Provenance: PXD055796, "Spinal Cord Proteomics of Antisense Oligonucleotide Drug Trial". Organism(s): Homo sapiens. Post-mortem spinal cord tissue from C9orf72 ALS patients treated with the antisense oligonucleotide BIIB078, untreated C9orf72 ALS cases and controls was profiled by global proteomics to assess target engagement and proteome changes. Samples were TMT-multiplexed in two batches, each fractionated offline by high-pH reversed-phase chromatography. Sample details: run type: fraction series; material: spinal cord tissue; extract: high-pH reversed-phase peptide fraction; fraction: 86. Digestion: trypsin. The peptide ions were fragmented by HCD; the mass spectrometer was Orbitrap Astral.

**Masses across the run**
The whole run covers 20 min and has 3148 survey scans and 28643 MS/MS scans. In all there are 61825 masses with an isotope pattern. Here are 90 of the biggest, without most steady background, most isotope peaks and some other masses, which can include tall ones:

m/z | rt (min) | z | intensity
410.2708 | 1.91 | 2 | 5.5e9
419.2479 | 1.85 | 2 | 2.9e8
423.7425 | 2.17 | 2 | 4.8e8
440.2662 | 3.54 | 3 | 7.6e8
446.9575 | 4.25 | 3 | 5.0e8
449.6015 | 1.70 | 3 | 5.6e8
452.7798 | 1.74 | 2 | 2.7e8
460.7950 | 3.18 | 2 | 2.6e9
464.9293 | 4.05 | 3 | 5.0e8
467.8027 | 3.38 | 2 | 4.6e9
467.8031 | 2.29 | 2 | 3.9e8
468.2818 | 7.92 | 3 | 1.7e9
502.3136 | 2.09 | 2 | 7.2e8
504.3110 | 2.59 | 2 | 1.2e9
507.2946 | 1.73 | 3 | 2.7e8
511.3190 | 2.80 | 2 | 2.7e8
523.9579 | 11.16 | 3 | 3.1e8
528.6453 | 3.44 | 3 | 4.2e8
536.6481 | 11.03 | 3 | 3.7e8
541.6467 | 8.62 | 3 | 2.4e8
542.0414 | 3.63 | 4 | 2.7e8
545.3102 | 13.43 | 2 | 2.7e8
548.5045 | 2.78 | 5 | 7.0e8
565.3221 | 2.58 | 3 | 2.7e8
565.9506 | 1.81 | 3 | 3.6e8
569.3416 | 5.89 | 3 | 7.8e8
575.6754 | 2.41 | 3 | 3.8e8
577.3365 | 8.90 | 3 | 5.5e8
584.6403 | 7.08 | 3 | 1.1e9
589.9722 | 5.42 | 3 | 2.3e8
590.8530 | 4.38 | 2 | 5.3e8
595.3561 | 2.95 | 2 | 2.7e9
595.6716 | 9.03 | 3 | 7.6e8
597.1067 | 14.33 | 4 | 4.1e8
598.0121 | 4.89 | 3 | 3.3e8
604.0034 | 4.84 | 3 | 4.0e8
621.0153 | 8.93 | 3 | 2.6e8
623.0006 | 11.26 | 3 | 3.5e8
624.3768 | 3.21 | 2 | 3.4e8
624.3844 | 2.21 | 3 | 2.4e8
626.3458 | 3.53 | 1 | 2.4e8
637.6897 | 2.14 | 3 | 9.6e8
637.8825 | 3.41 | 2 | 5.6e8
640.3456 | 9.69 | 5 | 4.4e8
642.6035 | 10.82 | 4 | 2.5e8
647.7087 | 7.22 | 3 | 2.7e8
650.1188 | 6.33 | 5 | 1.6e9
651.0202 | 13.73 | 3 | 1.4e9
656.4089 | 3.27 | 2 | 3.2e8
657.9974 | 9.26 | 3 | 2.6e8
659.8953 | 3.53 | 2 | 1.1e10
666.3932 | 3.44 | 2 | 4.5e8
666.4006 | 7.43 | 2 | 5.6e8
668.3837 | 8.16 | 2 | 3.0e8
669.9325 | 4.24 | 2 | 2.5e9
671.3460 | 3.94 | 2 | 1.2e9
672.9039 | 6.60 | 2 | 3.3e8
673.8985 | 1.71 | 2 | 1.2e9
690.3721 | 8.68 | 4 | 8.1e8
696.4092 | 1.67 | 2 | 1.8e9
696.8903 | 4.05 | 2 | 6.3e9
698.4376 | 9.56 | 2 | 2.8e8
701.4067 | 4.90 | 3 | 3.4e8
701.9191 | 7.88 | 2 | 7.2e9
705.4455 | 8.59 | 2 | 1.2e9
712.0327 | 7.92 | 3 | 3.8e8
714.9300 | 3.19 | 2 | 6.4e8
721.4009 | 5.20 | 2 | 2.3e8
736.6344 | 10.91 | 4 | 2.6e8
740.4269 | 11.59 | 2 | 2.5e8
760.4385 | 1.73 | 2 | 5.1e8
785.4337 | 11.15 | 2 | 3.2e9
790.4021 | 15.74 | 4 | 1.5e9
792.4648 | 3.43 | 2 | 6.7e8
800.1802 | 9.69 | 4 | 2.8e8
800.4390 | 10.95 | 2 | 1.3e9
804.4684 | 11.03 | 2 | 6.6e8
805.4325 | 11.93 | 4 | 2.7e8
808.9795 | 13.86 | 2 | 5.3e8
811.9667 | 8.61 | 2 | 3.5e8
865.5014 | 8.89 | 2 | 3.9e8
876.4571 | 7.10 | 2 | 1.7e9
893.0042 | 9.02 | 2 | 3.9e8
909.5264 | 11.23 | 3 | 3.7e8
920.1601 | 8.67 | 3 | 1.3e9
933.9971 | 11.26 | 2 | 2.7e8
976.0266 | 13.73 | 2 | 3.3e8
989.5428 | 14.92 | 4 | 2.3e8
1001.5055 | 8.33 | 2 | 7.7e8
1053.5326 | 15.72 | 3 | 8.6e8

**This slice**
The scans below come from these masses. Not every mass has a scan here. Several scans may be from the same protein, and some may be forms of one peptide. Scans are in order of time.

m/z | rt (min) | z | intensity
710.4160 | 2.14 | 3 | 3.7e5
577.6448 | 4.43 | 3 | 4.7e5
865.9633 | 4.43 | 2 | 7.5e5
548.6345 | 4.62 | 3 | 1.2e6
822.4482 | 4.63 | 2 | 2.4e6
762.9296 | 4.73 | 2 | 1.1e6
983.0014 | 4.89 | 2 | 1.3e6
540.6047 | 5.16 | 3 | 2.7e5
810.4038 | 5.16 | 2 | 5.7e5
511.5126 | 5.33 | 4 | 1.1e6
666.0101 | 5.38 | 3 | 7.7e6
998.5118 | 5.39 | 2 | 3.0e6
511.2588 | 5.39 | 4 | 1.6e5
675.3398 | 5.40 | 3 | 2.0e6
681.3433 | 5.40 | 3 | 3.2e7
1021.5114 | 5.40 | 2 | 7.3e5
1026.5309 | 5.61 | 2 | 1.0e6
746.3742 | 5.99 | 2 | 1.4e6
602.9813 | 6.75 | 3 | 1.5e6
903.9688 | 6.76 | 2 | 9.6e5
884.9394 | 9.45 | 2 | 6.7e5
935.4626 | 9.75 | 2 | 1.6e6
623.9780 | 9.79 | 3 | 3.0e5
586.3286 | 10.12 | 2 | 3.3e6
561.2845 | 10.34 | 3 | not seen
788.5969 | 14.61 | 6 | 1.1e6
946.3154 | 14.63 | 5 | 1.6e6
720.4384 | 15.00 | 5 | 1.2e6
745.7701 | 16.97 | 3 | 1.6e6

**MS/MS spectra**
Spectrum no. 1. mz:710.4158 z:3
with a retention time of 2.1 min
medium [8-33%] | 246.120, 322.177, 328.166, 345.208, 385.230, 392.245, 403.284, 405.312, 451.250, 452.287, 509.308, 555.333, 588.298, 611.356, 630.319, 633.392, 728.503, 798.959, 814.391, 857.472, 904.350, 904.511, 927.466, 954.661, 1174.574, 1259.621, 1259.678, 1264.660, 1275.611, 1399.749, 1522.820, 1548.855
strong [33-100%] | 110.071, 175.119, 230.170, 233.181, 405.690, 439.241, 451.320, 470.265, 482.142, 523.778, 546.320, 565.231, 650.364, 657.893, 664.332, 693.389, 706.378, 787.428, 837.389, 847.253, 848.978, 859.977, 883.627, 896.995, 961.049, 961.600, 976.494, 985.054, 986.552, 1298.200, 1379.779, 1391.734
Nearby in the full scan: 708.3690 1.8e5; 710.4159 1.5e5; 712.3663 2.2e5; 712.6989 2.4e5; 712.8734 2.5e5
Peak labels:
- 451.320: y1
- 633.392: y6-NH3²⁺
- 798.959: y10²⁺
- 883.627: y2
- 954.661: y3
- 976.494: b7
Peptide matches: {"[+304.2071]-VEGAGEEQAAK[+304.2071]K[+304.2071]": "very likely"}
Source protein: Neurofilament light polypeptide (NEFL, P07196)

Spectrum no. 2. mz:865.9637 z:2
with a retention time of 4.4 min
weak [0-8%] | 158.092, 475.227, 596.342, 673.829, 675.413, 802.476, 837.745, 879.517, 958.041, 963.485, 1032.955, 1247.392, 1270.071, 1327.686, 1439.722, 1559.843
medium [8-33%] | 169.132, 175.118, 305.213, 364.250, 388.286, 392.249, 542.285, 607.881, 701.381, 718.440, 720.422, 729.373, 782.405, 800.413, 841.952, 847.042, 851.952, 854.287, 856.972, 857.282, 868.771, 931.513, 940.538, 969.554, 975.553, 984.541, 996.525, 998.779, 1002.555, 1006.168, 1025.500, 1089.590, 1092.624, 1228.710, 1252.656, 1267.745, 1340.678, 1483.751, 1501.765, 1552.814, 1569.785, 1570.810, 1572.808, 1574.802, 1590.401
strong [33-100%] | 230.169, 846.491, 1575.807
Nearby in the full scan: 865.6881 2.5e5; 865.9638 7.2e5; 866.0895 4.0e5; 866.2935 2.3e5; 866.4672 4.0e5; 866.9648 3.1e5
Peak labels:
- 158.092: y1-NH3
- 175.118: y1
- 305.213: intact tag
- 364.250: a1
- 392.249: b1
- 701.381: a4
- 729.373: b4
- 782.405: b5-H2O
- 800.413: b5
- 856.972: precursor-H2O²⁺
- 931.513: y9
- 984.541: y10-H2O
- 996.525: b7
- 1002.555: y10
- 1089.590: y11
- 1252.656: y12
- 1439.722: b12-H2O
Peptide matches: {"[+304.2071]-SSYSAPVSSSLSVR": "near certain"}
Source protein: Neurofilament light polypeptide (NEFL, P07196)

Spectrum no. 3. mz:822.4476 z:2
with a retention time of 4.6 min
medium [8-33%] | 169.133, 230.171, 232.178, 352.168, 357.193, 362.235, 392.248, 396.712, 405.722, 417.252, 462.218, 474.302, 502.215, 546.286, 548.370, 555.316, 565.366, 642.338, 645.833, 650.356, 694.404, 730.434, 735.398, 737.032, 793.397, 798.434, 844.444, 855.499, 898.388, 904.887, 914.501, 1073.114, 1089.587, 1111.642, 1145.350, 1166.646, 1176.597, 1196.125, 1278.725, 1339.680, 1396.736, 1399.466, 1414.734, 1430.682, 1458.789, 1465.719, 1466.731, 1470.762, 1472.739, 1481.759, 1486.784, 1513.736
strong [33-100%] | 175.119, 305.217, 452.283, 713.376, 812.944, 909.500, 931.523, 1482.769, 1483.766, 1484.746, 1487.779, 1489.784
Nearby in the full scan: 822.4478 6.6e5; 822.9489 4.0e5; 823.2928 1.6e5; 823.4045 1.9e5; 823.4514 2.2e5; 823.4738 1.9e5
Against scan 2, the neutral mass is about 87.03 Da lighter. Recurring here: that scan's b1, y1, y9 and y11. Moved by the same mass: that scan's b4 to 642.338 (b3 here), b5 to 713.376 (b4 here), b7 to 909.500 (b6 here).
Peak labels:
- 175.119: y1
- 392.248: b1
- 474.302: y4
- 555.316: b2
- 642.338: b3
- 713.376: b4
- 735.398: y7
- 909.500: b6
- 914.501: y9-NH3
- 931.523: y9
- 1089.587: y11
Peptide matches: {"[+304.2071]-SYSAPVSSSLSVR": "near certain"}
Source protein: Neurofilament light polypeptide (NEFL, P07196)

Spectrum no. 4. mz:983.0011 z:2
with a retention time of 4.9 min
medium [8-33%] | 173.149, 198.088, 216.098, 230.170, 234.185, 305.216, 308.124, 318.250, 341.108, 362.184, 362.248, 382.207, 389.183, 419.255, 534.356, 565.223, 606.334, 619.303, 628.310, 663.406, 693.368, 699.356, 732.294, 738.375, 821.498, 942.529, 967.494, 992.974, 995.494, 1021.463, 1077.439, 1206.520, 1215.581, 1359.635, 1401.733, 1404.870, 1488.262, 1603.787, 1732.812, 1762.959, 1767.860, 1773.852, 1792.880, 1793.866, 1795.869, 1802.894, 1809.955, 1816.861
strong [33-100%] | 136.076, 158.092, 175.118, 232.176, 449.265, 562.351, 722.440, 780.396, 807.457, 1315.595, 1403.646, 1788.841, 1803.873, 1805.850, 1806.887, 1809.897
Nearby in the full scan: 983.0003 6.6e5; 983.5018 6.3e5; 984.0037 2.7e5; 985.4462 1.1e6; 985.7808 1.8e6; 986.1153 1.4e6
Peak labels:
- 136.076: Imm-Y
- 158.092: y1-NH3
- 175.118: y1
- 305.216: intact tag
- 308.124: int SGY
- 362.184: y3-NH3
- 449.265: b2
- 534.356: a3
- 562.351: b3
- 606.334: y5
- 663.406: b4
- 693.368: y6
- 780.396: y7
- 807.457: b6
- 995.494: y9
- 1215.581: y11
- 1403.646: y13
- 1603.787: y15
- 1773.852: b15-NH3
Peptide matches: {"[+304.2071]-GSITSGYSQSSQVFGR": "near certain"}
Source protein: Neurofilament light polypeptide (NEFL, P07196)

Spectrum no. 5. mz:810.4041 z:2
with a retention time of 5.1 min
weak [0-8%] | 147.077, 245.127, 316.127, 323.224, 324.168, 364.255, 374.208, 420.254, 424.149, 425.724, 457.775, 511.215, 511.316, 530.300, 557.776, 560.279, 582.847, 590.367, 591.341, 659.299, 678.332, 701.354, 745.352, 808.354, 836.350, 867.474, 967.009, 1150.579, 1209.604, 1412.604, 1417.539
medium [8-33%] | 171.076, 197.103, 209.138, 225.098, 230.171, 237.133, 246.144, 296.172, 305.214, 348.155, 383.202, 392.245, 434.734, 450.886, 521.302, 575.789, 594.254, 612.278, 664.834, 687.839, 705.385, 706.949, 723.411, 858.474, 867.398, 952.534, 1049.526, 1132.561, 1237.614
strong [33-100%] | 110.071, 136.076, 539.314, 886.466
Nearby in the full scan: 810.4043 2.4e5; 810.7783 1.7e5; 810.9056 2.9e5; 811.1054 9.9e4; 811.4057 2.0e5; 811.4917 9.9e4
Peak labels:
- 110.071: Imm-H
- 136.076: Imm-Y
- 147.077: y1
- 197.103: int SH-CO
- 225.098: int SH
- 245.127: int FP
- 246.144: y2
- 305.214: intact tag
- 324.168: int SHV
- 348.155: int PSY
- 364.255: a1
- 383.202: y3
- 392.245: b1
- 511.316: a2
- 521.302: b2-H2O
- 539.314: b2
- 687.839: b9²⁺
- 705.385: b4-H2O
- 723.411: b4
- 858.474: a5
- 886.466: b5
- 1049.526: b6
- 1132.561: b7-H2O
- 1150.579: b7
- 1237.614: b8
Peptide matches: {"[+304.2071]-SFPSYYTSHVQ": "near certain"}
Source protein: Neurofilament light polypeptide (NEFL, P07196)

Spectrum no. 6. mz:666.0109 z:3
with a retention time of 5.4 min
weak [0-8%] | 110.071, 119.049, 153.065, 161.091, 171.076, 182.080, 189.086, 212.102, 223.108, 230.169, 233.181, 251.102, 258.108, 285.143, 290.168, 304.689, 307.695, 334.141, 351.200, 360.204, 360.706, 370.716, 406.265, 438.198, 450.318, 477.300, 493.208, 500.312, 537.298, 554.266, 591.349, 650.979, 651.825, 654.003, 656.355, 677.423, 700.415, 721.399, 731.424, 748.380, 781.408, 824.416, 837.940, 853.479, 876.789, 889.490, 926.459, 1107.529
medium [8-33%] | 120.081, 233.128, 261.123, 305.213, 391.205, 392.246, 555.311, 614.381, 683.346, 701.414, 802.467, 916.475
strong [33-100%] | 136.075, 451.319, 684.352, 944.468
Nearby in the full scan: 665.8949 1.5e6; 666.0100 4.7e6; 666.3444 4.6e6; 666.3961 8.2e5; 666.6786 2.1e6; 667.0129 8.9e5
Peak labels:
- 136.075: Imm-Y
- 161.091: int ST-CO
- 171.076: int ST-H2O
- 189.086: int ST
- 223.108: int YS-CO
- 233.128: int PY-CO
- 251.102: int YS
- 261.123: int PY
- 305.213: intact tag
- 307.695: y2²⁺
- 392.246: b1
- 451.319: y1
- 537.298: b2-H2O
- 555.311: b2
- 614.381: y2
- 656.355: a3
- 684.352: b3
- 701.414: y3
- 781.408: b4
- 802.467: y4
- 889.490: y5
- 916.475: a5
- 926.459: b5-H2O
- 944.468: b5
- 1107.529: b6
Peptide matches: {"[+304.2071]-SYEPYYSTSYK[+304.2071]": "near certain"}
Source protein: Neurofilament light polypeptide (NEFL, P07196)

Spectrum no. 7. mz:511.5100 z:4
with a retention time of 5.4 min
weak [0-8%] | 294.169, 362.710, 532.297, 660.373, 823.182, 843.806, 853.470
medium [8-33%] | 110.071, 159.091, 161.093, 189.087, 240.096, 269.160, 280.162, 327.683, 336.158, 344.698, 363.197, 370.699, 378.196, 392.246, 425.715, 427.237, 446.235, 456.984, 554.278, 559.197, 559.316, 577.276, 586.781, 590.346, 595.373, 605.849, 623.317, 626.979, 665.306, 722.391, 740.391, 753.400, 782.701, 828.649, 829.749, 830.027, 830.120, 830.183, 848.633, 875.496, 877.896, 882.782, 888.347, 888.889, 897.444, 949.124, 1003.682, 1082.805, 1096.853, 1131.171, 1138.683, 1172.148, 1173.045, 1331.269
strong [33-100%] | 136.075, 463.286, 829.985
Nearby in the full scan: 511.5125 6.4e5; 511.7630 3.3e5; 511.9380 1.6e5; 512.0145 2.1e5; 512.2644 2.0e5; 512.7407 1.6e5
Peak labels:
- 136.075: Imm-Y
- 363.197: y3
- 392.246: b1
- 446.235: y4-CH4SO
- 463.286: b2
- 559.316: y5-CH4SO
- 623.317: y5
- 722.391: b5-H2O
- 740.391: b5
- 853.470: b6
Peptide matches: {"[+304.2071]-SAYGGLQTSSYLM[+15.9949]STR with an M+1 precursor": "likely"}
Source protein: Neurofilament light polypeptide (NEFL, P07196), if the peptide is right

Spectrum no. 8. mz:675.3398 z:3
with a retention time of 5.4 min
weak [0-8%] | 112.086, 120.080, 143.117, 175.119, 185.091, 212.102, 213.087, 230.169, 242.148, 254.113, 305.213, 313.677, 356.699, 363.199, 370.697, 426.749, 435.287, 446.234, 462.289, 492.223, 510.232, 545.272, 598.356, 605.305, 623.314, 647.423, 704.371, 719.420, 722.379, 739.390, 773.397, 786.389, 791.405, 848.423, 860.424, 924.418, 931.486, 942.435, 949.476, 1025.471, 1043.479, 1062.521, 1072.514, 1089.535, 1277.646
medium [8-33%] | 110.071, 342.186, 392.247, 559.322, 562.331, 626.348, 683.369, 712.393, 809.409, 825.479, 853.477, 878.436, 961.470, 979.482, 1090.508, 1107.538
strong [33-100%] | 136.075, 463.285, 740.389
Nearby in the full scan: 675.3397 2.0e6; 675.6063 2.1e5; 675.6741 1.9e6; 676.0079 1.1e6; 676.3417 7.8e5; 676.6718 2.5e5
Peak labels:
- 112.086: Imm-R-NH3
- 136.075: Imm-Y
- 175.119: y1
- 242.148: int LQ
- 305.213: intact tag
- 363.199: y3
- 392.247: b1
- 435.287: a2
- 446.234: y4-CH4SO
- 463.285: b2
- 492.223: y4-H2O
- 510.232: y4
- 559.322: y5-CH4SO
- 598.356: a3
- 605.305: y5-H2O
- 623.314: y5
- 626.348: b3
- 683.369: b4
- 712.393: a5
- 722.379: b5-H2O
- 740.389: b5
- 786.389: y6
- 825.479: a6
- 853.477: b6
- 878.436: y8-CH4SO
- 924.418: y8-H2O
- 942.435: y8
- 979.482: y9-CH4SO
- 1025.471: y9-H2O
- 1043.479: y9
- 1107.538: y10-CH4SO
- 1277.646: y12-CH4SO
Peptide matches: {"[+304.2071]-SAYGGLQTS[-18.0106]SYLM[+15.9949]STR": "toss-up", "[+304.2071]-SAYGGLQTSS[-18.0106]YLM[+15.9949]STR": "toss-up"}
Source protein: Neurofilament light polypeptide (NEFL, P07196)

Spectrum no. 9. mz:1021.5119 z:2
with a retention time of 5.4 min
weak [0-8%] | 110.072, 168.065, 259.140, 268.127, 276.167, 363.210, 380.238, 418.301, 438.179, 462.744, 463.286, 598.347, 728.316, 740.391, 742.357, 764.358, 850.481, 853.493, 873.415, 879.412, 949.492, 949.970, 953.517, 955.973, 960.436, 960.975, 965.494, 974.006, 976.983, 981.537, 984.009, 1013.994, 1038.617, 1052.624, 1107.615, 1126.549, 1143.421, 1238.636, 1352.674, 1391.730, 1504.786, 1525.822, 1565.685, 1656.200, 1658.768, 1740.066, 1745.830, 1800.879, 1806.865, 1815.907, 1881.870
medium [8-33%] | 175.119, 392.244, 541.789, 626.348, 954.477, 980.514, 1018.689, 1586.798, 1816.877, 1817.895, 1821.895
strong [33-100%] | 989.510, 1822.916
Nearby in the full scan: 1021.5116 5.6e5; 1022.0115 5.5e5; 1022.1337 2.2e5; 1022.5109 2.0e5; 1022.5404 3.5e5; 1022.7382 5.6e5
Peak labels:
- 175.119: y1
- 259.140: y2-NH3
- 276.167: y2
- 392.244: b1
- 463.286: b2
- 598.347: a3
- 626.348: b3
- 740.391: b5
- 873.415: y7
- 960.436: y8
- 981.537: b7
- 989.510: precursor-CH4SO²⁺
- 1238.636: b10-H2O
- 1352.674: y13-CH4SO
Peptide matches: {"[+304.2071]-SAYGGLQTSSYLM[+15.9949]STR": "near certain"}
Source protein: Neurofilament light polypeptide (NEFL, P07196)

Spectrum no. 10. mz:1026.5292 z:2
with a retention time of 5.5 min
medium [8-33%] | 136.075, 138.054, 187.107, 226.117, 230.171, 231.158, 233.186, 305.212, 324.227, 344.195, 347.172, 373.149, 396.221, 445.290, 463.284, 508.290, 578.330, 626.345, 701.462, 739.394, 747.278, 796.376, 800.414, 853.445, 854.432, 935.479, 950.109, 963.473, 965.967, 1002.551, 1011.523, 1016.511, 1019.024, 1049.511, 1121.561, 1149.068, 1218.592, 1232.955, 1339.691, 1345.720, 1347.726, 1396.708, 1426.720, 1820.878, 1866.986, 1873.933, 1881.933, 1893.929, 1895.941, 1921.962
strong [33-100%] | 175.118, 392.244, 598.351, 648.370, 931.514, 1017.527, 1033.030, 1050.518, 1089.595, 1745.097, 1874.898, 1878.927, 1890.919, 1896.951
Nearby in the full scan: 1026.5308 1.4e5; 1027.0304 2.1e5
Relative to scan 2, the neutral mass is about 321.13 Da heavier. Recurring here: that scan's b1, y1, y9, y10 and y11. Moved by the same mass: that scan's b4 to 1050.518 (b7 here), b5 to 1121.561 (b8 here).
Peak labels:
- 136.075: Imm-Y
- 175.118: y1
- 344.195: y3-NH3
- 392.244: b1
- 463.284: b2
- 598.351: a3
- 626.345: b3
- 648.370: y6
- 800.414: b5
- 931.514: y9
- 935.479: a6
- 963.473: b6
- 1002.551: y10
- 1017.527: precursor-H2O²⁺
- 1050.518: b7
- 1089.595: y11
- 1121.561: b8
- 1218.592: b9
- 1339.691: y13
- 1426.720: y14
Peptide matches: {"[+304.2071]-SAYSSYSAPVSSSLSVR": "near certain"}
Source protein: Neurofilament light polypeptide (NEFL, P07196)

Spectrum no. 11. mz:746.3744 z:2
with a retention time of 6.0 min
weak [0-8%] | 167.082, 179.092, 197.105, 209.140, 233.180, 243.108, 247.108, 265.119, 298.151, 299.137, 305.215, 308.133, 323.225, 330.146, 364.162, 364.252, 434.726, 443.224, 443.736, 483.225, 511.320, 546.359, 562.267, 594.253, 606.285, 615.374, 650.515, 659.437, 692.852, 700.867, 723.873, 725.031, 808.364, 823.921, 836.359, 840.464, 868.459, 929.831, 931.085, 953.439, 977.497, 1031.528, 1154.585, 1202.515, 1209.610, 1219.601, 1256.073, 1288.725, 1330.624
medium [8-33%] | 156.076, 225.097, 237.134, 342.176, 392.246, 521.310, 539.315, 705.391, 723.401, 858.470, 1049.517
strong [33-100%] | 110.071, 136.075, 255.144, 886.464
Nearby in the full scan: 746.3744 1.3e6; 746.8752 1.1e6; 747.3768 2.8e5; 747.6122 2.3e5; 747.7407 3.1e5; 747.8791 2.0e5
Compared with scan 5, the neutral mass is about 128.06 Da lighter. Shared peaks include that scan's b1, b2, b4, b5 and b6. Moved by the same mass: that scan's y3 to 255.144 (y2 here).
Peak labels:
- 110.071: Imm-H
- 136.075: Imm-Y
- 225.097: int SH
- 237.134: y2-H2O
- 247.108: int YT-H2O
- 255.144: y2
- 265.119: int YT
- 305.215: intact tag
- 342.176: y3
- 364.252: a1
- 392.246: b1
- 443.224: y4
- 511.320: a2
- 521.310: b2-H2O
- 539.315: b2
- 606.285: y5
- 705.391: b4-H2O
- 723.401: b4
- 858.470: a5
- 868.459: b5-H2O
- 886.464: b5
- 953.439: y8
- 1031.528: b6-H2O
- 1049.517: b6
- 1219.601: b8-H2O
Peptide matches: {"[+304.2071]-SFPSYYTSHV": "near certain"}
Source protein: Neurofilament light polypeptide (NEFL, P07196)

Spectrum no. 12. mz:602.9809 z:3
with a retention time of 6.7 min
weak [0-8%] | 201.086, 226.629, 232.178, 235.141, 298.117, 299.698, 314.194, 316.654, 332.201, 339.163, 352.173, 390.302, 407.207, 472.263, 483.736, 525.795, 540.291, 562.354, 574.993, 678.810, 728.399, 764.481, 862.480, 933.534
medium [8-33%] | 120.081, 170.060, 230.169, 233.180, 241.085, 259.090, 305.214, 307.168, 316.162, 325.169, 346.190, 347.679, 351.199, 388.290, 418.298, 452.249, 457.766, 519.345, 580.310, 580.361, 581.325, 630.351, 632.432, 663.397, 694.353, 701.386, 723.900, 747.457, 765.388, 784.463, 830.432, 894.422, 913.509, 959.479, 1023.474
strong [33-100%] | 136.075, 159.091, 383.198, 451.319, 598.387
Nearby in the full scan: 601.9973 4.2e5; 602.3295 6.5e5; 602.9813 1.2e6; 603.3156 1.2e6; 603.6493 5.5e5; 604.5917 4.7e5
Peak labels:
- 120.081: Imm-F
- 159.091: Imm-W
- 201.086: int AE
- 259.090: int EE
- 299.698: y2²⁺
- 305.214: intact tag
- 451.319: y1
- 452.249: b1
- 580.310: b2
- 598.387: y2
- 630.351: b3-CH4SO
- 694.353: b3
- 701.386: b4-CH4SO
- 765.388: b4
- 784.463: y3
- 830.432: b5-CH4SO
- 894.422: b5
- 913.509: y4
- 959.479: b6-CH4SO
- 1023.474: b6
Peptide matches: {"[+304.2071]-M[+15.9949]QNAEEWFK[+304.2071]": "near certain"}
Source protein: Neurofilament light polypeptide (NEFL, P07196)

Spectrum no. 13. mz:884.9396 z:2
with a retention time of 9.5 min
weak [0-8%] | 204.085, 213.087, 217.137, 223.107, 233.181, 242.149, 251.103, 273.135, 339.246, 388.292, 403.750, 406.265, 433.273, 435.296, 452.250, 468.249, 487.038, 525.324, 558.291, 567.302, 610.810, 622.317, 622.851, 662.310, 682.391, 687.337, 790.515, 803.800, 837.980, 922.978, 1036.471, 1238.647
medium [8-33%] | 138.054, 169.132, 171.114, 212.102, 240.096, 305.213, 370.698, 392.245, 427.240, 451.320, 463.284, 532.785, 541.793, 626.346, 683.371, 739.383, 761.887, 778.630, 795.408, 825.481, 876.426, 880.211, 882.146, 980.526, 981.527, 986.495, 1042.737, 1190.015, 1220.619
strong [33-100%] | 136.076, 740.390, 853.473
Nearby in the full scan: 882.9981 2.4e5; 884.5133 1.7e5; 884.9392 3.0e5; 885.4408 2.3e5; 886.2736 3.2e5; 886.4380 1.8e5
Against scan 9, the neutral mass is about 273.14 Da lighter. Shared peaks include scan 9's b1, b2, b3, b5 and b7.
Peak labels:
- 136.076: Imm-Y
- 171.114: int GL
- 223.107: int SY-CO
- 242.149: int LQ
- 251.103: int SY
- 305.213: intact tag
- 392.245: b1
- 463.284: b2
- 626.346: b3
- 683.371: b4
- 740.390: b5
- 825.481: a6
- 853.473: b6
- 876.426: precursor-NH3²⁺
- 981.527: b7
Peptide matches: {"[+304.2071]-SAYGGLQTSSYLMS": "near certain"}
Source protein: Neurofilament light polypeptide (NEFL, P07196)

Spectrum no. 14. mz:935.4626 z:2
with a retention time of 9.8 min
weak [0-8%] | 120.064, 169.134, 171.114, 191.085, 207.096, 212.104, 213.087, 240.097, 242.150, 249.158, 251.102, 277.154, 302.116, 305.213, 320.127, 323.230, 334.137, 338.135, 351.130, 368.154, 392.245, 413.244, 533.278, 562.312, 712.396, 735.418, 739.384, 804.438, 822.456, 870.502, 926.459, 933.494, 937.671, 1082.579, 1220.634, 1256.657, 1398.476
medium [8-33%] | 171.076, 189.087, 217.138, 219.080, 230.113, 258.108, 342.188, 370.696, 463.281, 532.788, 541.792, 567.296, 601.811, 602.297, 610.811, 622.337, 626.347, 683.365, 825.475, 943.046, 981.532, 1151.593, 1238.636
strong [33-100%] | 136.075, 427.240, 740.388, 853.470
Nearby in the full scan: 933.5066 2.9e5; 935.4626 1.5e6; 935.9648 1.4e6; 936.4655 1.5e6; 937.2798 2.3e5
Relative to scan 13, the neutral mass is about 101.05 Da heavier. Recurring here: scan 13's b1, b2, b3, b4, b5, b6 and b7.
Peak labels:
- 120.064: y1
- 136.075: Imm-Y
- 171.114: int GL
- 189.087: y2-H2O
- 191.085: int MS-CO
- 207.096: y2
- 212.104: int QT-H2O
- 219.080: int MS
- 230.113: int QT
- 242.150: int LQ
- 249.158: int YL-CO
- 251.102: int SY
- 277.154: int YL
- 305.213: intact tag
- 320.127: y3-H2O
- 338.135: y3
- 392.245: b1
- 463.281: b2
- 626.347: b3
- 683.365: b4
- 712.396: a5
- 740.388: b5
- 825.475: a6
- 853.470: b6
- 926.459: precursor-H2O²⁺
- 981.532: b7
- 1082.579: b8
- 1151.593: b9-H2O
- 1238.636: b10-H2O
- 1256.657: b10
Peptide matches: {"[+304.2071]-SAYGGLQTSSYLMST": "near certain"}
Source protein: Neurofilament light polypeptide (NEFL, P07196)

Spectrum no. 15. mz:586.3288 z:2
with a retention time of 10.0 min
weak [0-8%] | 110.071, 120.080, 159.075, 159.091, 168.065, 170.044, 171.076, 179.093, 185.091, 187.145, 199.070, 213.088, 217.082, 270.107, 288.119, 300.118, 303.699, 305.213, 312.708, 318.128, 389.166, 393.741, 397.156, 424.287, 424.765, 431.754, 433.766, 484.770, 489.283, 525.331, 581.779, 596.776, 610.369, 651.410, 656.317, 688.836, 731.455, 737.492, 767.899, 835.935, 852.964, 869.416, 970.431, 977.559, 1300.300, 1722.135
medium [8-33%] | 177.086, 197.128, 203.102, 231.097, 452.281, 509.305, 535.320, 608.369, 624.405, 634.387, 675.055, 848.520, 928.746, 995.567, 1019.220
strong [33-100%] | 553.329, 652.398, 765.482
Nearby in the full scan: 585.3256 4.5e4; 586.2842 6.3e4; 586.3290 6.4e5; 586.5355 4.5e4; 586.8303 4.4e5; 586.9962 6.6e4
Peak labels:
- 120.080: Imm-F
- 159.075: y2-H2O
- 177.086: y2
- 199.070: int ES-H2O
- 203.102: int TE-CO
- 213.088: int TE-H2O
- 217.082: int ES
- 231.097: int TE
- 288.119: y3-H2O
- 300.118: int TES-H2O
- 305.213: intact tag
- 318.128: int TES
- 389.166: y4-H2O
- 424.287: a1
- 452.281: b1
- 525.331: a2
- 535.320: b2-H2O
- 553.329: b2
- 624.405: a3
- 634.387: b3-H2O
- 652.398: b3
- 765.482: b4
- 848.520: b5-H2O
- 977.559: b6-H2O
- 995.567: b6
Peptide matches: {"[+304.2071]-FTVLTESA": "near certain"}
Source protein: Neurofilament light polypeptide (NEFL, P07196)

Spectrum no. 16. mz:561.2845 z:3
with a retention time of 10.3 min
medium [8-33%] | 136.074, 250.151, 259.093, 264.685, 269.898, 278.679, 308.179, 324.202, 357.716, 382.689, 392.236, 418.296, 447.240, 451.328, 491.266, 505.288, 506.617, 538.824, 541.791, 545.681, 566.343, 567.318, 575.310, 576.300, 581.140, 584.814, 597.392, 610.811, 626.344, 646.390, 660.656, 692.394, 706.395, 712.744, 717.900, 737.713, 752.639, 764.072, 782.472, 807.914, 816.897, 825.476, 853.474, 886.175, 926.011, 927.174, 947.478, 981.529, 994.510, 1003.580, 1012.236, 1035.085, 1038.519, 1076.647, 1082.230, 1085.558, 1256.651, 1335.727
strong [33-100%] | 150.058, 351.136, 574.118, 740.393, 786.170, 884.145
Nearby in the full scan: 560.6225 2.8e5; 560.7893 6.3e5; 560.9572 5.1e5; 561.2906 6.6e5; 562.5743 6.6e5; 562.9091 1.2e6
Against scan 13, this peptide measures about 87.03 Da lighter. Shared peaks include that scan's b3, b5, b6 and b7.
Peak labels:
- 136.074: Imm-Y
- 150.058: y1
- 626.344: b3
- 740.393: b5
- 825.476: a6
- 853.474: b6
- 981.529: b7
- 1256.651: b10
Peptide matches: {"[+304.2071]-SAYGGLQTSSYLM": "near certain"}
Source protein: Neurofilament light polypeptide (NEFL, P07196)

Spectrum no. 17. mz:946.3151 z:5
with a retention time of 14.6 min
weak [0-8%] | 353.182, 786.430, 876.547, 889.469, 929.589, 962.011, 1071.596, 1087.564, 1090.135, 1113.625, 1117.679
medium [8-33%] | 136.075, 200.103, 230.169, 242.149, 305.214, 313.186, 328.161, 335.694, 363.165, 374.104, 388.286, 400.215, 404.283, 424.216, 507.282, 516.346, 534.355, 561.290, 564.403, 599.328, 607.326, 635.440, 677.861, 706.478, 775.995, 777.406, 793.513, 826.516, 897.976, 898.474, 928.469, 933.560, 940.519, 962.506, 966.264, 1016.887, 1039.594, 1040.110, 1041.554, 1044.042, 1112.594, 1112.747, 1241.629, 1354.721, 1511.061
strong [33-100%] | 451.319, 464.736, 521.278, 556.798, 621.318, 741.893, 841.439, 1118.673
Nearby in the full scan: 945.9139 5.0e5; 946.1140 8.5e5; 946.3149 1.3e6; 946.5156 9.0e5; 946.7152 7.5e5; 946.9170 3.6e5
Peak labels:
- 136.075: Imm-Y
- 200.103: int QA
- 242.149: int LQ
- 305.214: intact tag
- 313.186: int LQA
- 328.161: int QAQ
- 335.694: b3²⁺
- 363.165: int QYA
- 400.215: b4²⁺
- 404.283: b1
- 451.319: y1
- 464.736: b5²⁺
- 516.346: int TK[+304.2071]-H2O
- 521.278: b6²⁺
- 534.355: int TK[+304.2071]
- 556.798: b7²⁺
- 564.403: y2
- 621.318: b8²⁺
- 635.440: y3
- 677.861: b9²⁺
- 706.478: y4
- 741.893: b10²⁺
- 775.995: y9²⁺
- 777.406: b11²⁺
- 793.513: y5
- 826.516: y10²⁺
- 841.439: b12²⁺
- 889.469: b13-NH3²⁺
- 897.976: b13²⁺
- 898.474: b13²⁺+i
- 928.469: b5
- 933.560: y12²⁺
- 962.011: b14²⁺
- 962.506: b14²⁺+i
- 1041.554: b6
- 1071.596: y14²⁺
- 1112.594: b7
- 1118.673: y8
- 1241.629: b8
- 1354.721: b9
Peptide matches: {"[+304.2071]-VHEEEIAELQAQIQYAQISVEM[+15.9949]DVTK[+304.2071]PDLSAALK[+304.2071] with an M+2 precursor": "near certain"}
Source protein: Neurofilament light polypeptide (NEFL, P07196)

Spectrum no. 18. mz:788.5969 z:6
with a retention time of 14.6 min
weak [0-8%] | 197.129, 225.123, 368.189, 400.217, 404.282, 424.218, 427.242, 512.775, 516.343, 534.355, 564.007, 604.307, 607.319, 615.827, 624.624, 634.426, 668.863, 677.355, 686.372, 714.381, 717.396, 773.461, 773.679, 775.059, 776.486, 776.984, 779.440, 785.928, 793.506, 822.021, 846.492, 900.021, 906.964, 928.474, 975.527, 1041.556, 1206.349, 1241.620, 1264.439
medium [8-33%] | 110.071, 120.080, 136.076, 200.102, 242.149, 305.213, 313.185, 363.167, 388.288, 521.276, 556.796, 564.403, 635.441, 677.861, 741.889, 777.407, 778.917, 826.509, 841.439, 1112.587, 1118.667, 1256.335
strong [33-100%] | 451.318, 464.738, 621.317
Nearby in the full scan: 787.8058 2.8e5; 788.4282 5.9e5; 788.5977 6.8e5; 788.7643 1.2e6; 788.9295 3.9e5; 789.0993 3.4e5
Peak labels:
- 110.071: Imm-H
- 136.076: Imm-Y
- 200.102: int QA
- 242.149: int LQ
- 305.213: intact tag
- 313.185: int LQA
- 363.167: int QYA
- 400.217: b4²⁺
- 404.282: b1
- 451.318: y1
- 464.738: b5²⁺
- 516.343: int TK[+304.2071]-H2O
- 521.276: b6²⁺
- 534.355: int TK[+304.2071]
- 556.796: b7²⁺
- 564.403: y2
- 621.317: b8²⁺
- 635.441: y3
- 668.863: b9-H2O²⁺
- 677.861: b9²⁺
- 741.889: b10²⁺
- 776.486: y5-NH3
- 777.407: b11²⁺
- 793.506: y5
- 826.509: y10²⁺
- 841.439: b12²⁺
- 928.474: b5
- 1041.556: b6
- 1112.587: b7
- 1118.667: y8
- 1241.620: b8
Peptide matches: {"[+304.2071]-VHEEEIAELQAQIQYAQISVEM[+15.9949]DVTK[+304.2071]PDLSAALK[+304.2071] with an M+1 precursor": "very likely"}
Source protein: Neurofilament light polypeptide (NEFL, P07196)

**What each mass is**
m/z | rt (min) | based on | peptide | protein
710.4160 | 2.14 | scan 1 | [+304.2071]-VEGAGEEQAAK[+304.2071]K[+304.2071] | NEFL
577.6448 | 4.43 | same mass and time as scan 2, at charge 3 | [+304.2071]-SSYSAPVSSSLSVR | NEFL
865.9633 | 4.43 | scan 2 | [+304.2071]-SSYSAPVSSSLSVR | NEFL
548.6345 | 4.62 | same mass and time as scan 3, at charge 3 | [+304.2071]-SYSAPVSSSLSVR | NEFL
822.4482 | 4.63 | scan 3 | [+304.2071]-SYSAPVSSSLSVR | NEFL
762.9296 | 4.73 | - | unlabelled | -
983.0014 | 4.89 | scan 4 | [+304.2071]-GSITSGYSQSSQVFGR | NEFL
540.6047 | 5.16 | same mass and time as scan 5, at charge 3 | [+304.2071]-SFPSYYTSHVQ | NEFL
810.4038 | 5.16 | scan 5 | [+304.2071]-SFPSYYTSHVQ | NEFL
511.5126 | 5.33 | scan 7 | [+304.2071]-SAYGGLQTSSYLM[+15.9949]STR with an M+1 precursor (uncertain) | NEFL, if the peptide is right
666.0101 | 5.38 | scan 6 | [+304.2071]-SYEPYYSTSYK[+304.2071] | NEFL
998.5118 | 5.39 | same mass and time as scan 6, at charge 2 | [+304.2071]-SYEPYYSTSYK[+304.2071] | NEFL
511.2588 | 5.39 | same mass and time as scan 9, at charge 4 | [+304.2071]-SAYGGLQTSSYLM[+15.9949]STR | NEFL
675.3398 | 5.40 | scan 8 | [+304.2071]-SAYGGLQTS[-18.0106]SYLM[+15.9949]STR (site uncertain) | NEFL
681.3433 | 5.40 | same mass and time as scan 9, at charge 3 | [+304.2071]-SAYGGLQTSSYLM[+15.9949]STR | NEFL
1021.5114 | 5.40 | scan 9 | [+304.2071]-SAYGGLQTSSYLM[+15.9949]STR | NEFL
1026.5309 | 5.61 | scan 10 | [+304.2071]-SAYSSYSAPVSSSLSVR | NEFL
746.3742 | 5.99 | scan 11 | [+304.2071]-SFPSYYTSHV | NEFL
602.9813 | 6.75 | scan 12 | [+304.2071]-M[+15.9949]QNAEEWFK[+304.2071] | NEFL
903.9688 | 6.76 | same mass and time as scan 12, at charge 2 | [+304.2071]-M[+15.9949]QNAEEWFK[+304.2071] | NEFL
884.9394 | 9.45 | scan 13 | [+304.2071]-SAYGGLQTSSYLMS | NEFL
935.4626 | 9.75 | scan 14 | [+304.2071]-SAYGGLQTSSYLMST | NEFL
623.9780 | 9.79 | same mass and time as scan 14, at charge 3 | [+304.2071]-SAYGGLQTSSYLMST | NEFL
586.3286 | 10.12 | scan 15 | [+304.2071]-FTVLTESA | NEFL
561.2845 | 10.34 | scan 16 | [+304.2071]-SAYGGLQTSSYLM | NEFL
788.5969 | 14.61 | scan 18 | [+304.2071]-VHEEEIAELQAQIQYAQISVEM[+15.9949]DVTK[+304.2071]PDLSAALK[+304.2071] with an M+1 precursor | NEFL
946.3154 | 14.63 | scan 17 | [+304.2071]-VHEEEIAELQAQIQYAQISVEM[+15.9949]DVTK[+304.2071]PDLSAALK[+304.2071] with an M+2 precursor | NEFL
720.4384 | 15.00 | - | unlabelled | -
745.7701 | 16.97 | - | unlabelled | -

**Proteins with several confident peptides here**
- Scans 1, 2, 3, 4, 5, 6, 8, 9, 10, 11, 12, 13, 14, 15, 16, 17 and 18: 15 peptides of Neurofilament light polypeptide (NEFL, P07196). These scans cover residues 5-15, 38-54, 226-259, 273-281, 284-291, 406-448 and 530-541 of its 543 residues. Scan 7 may belong here too.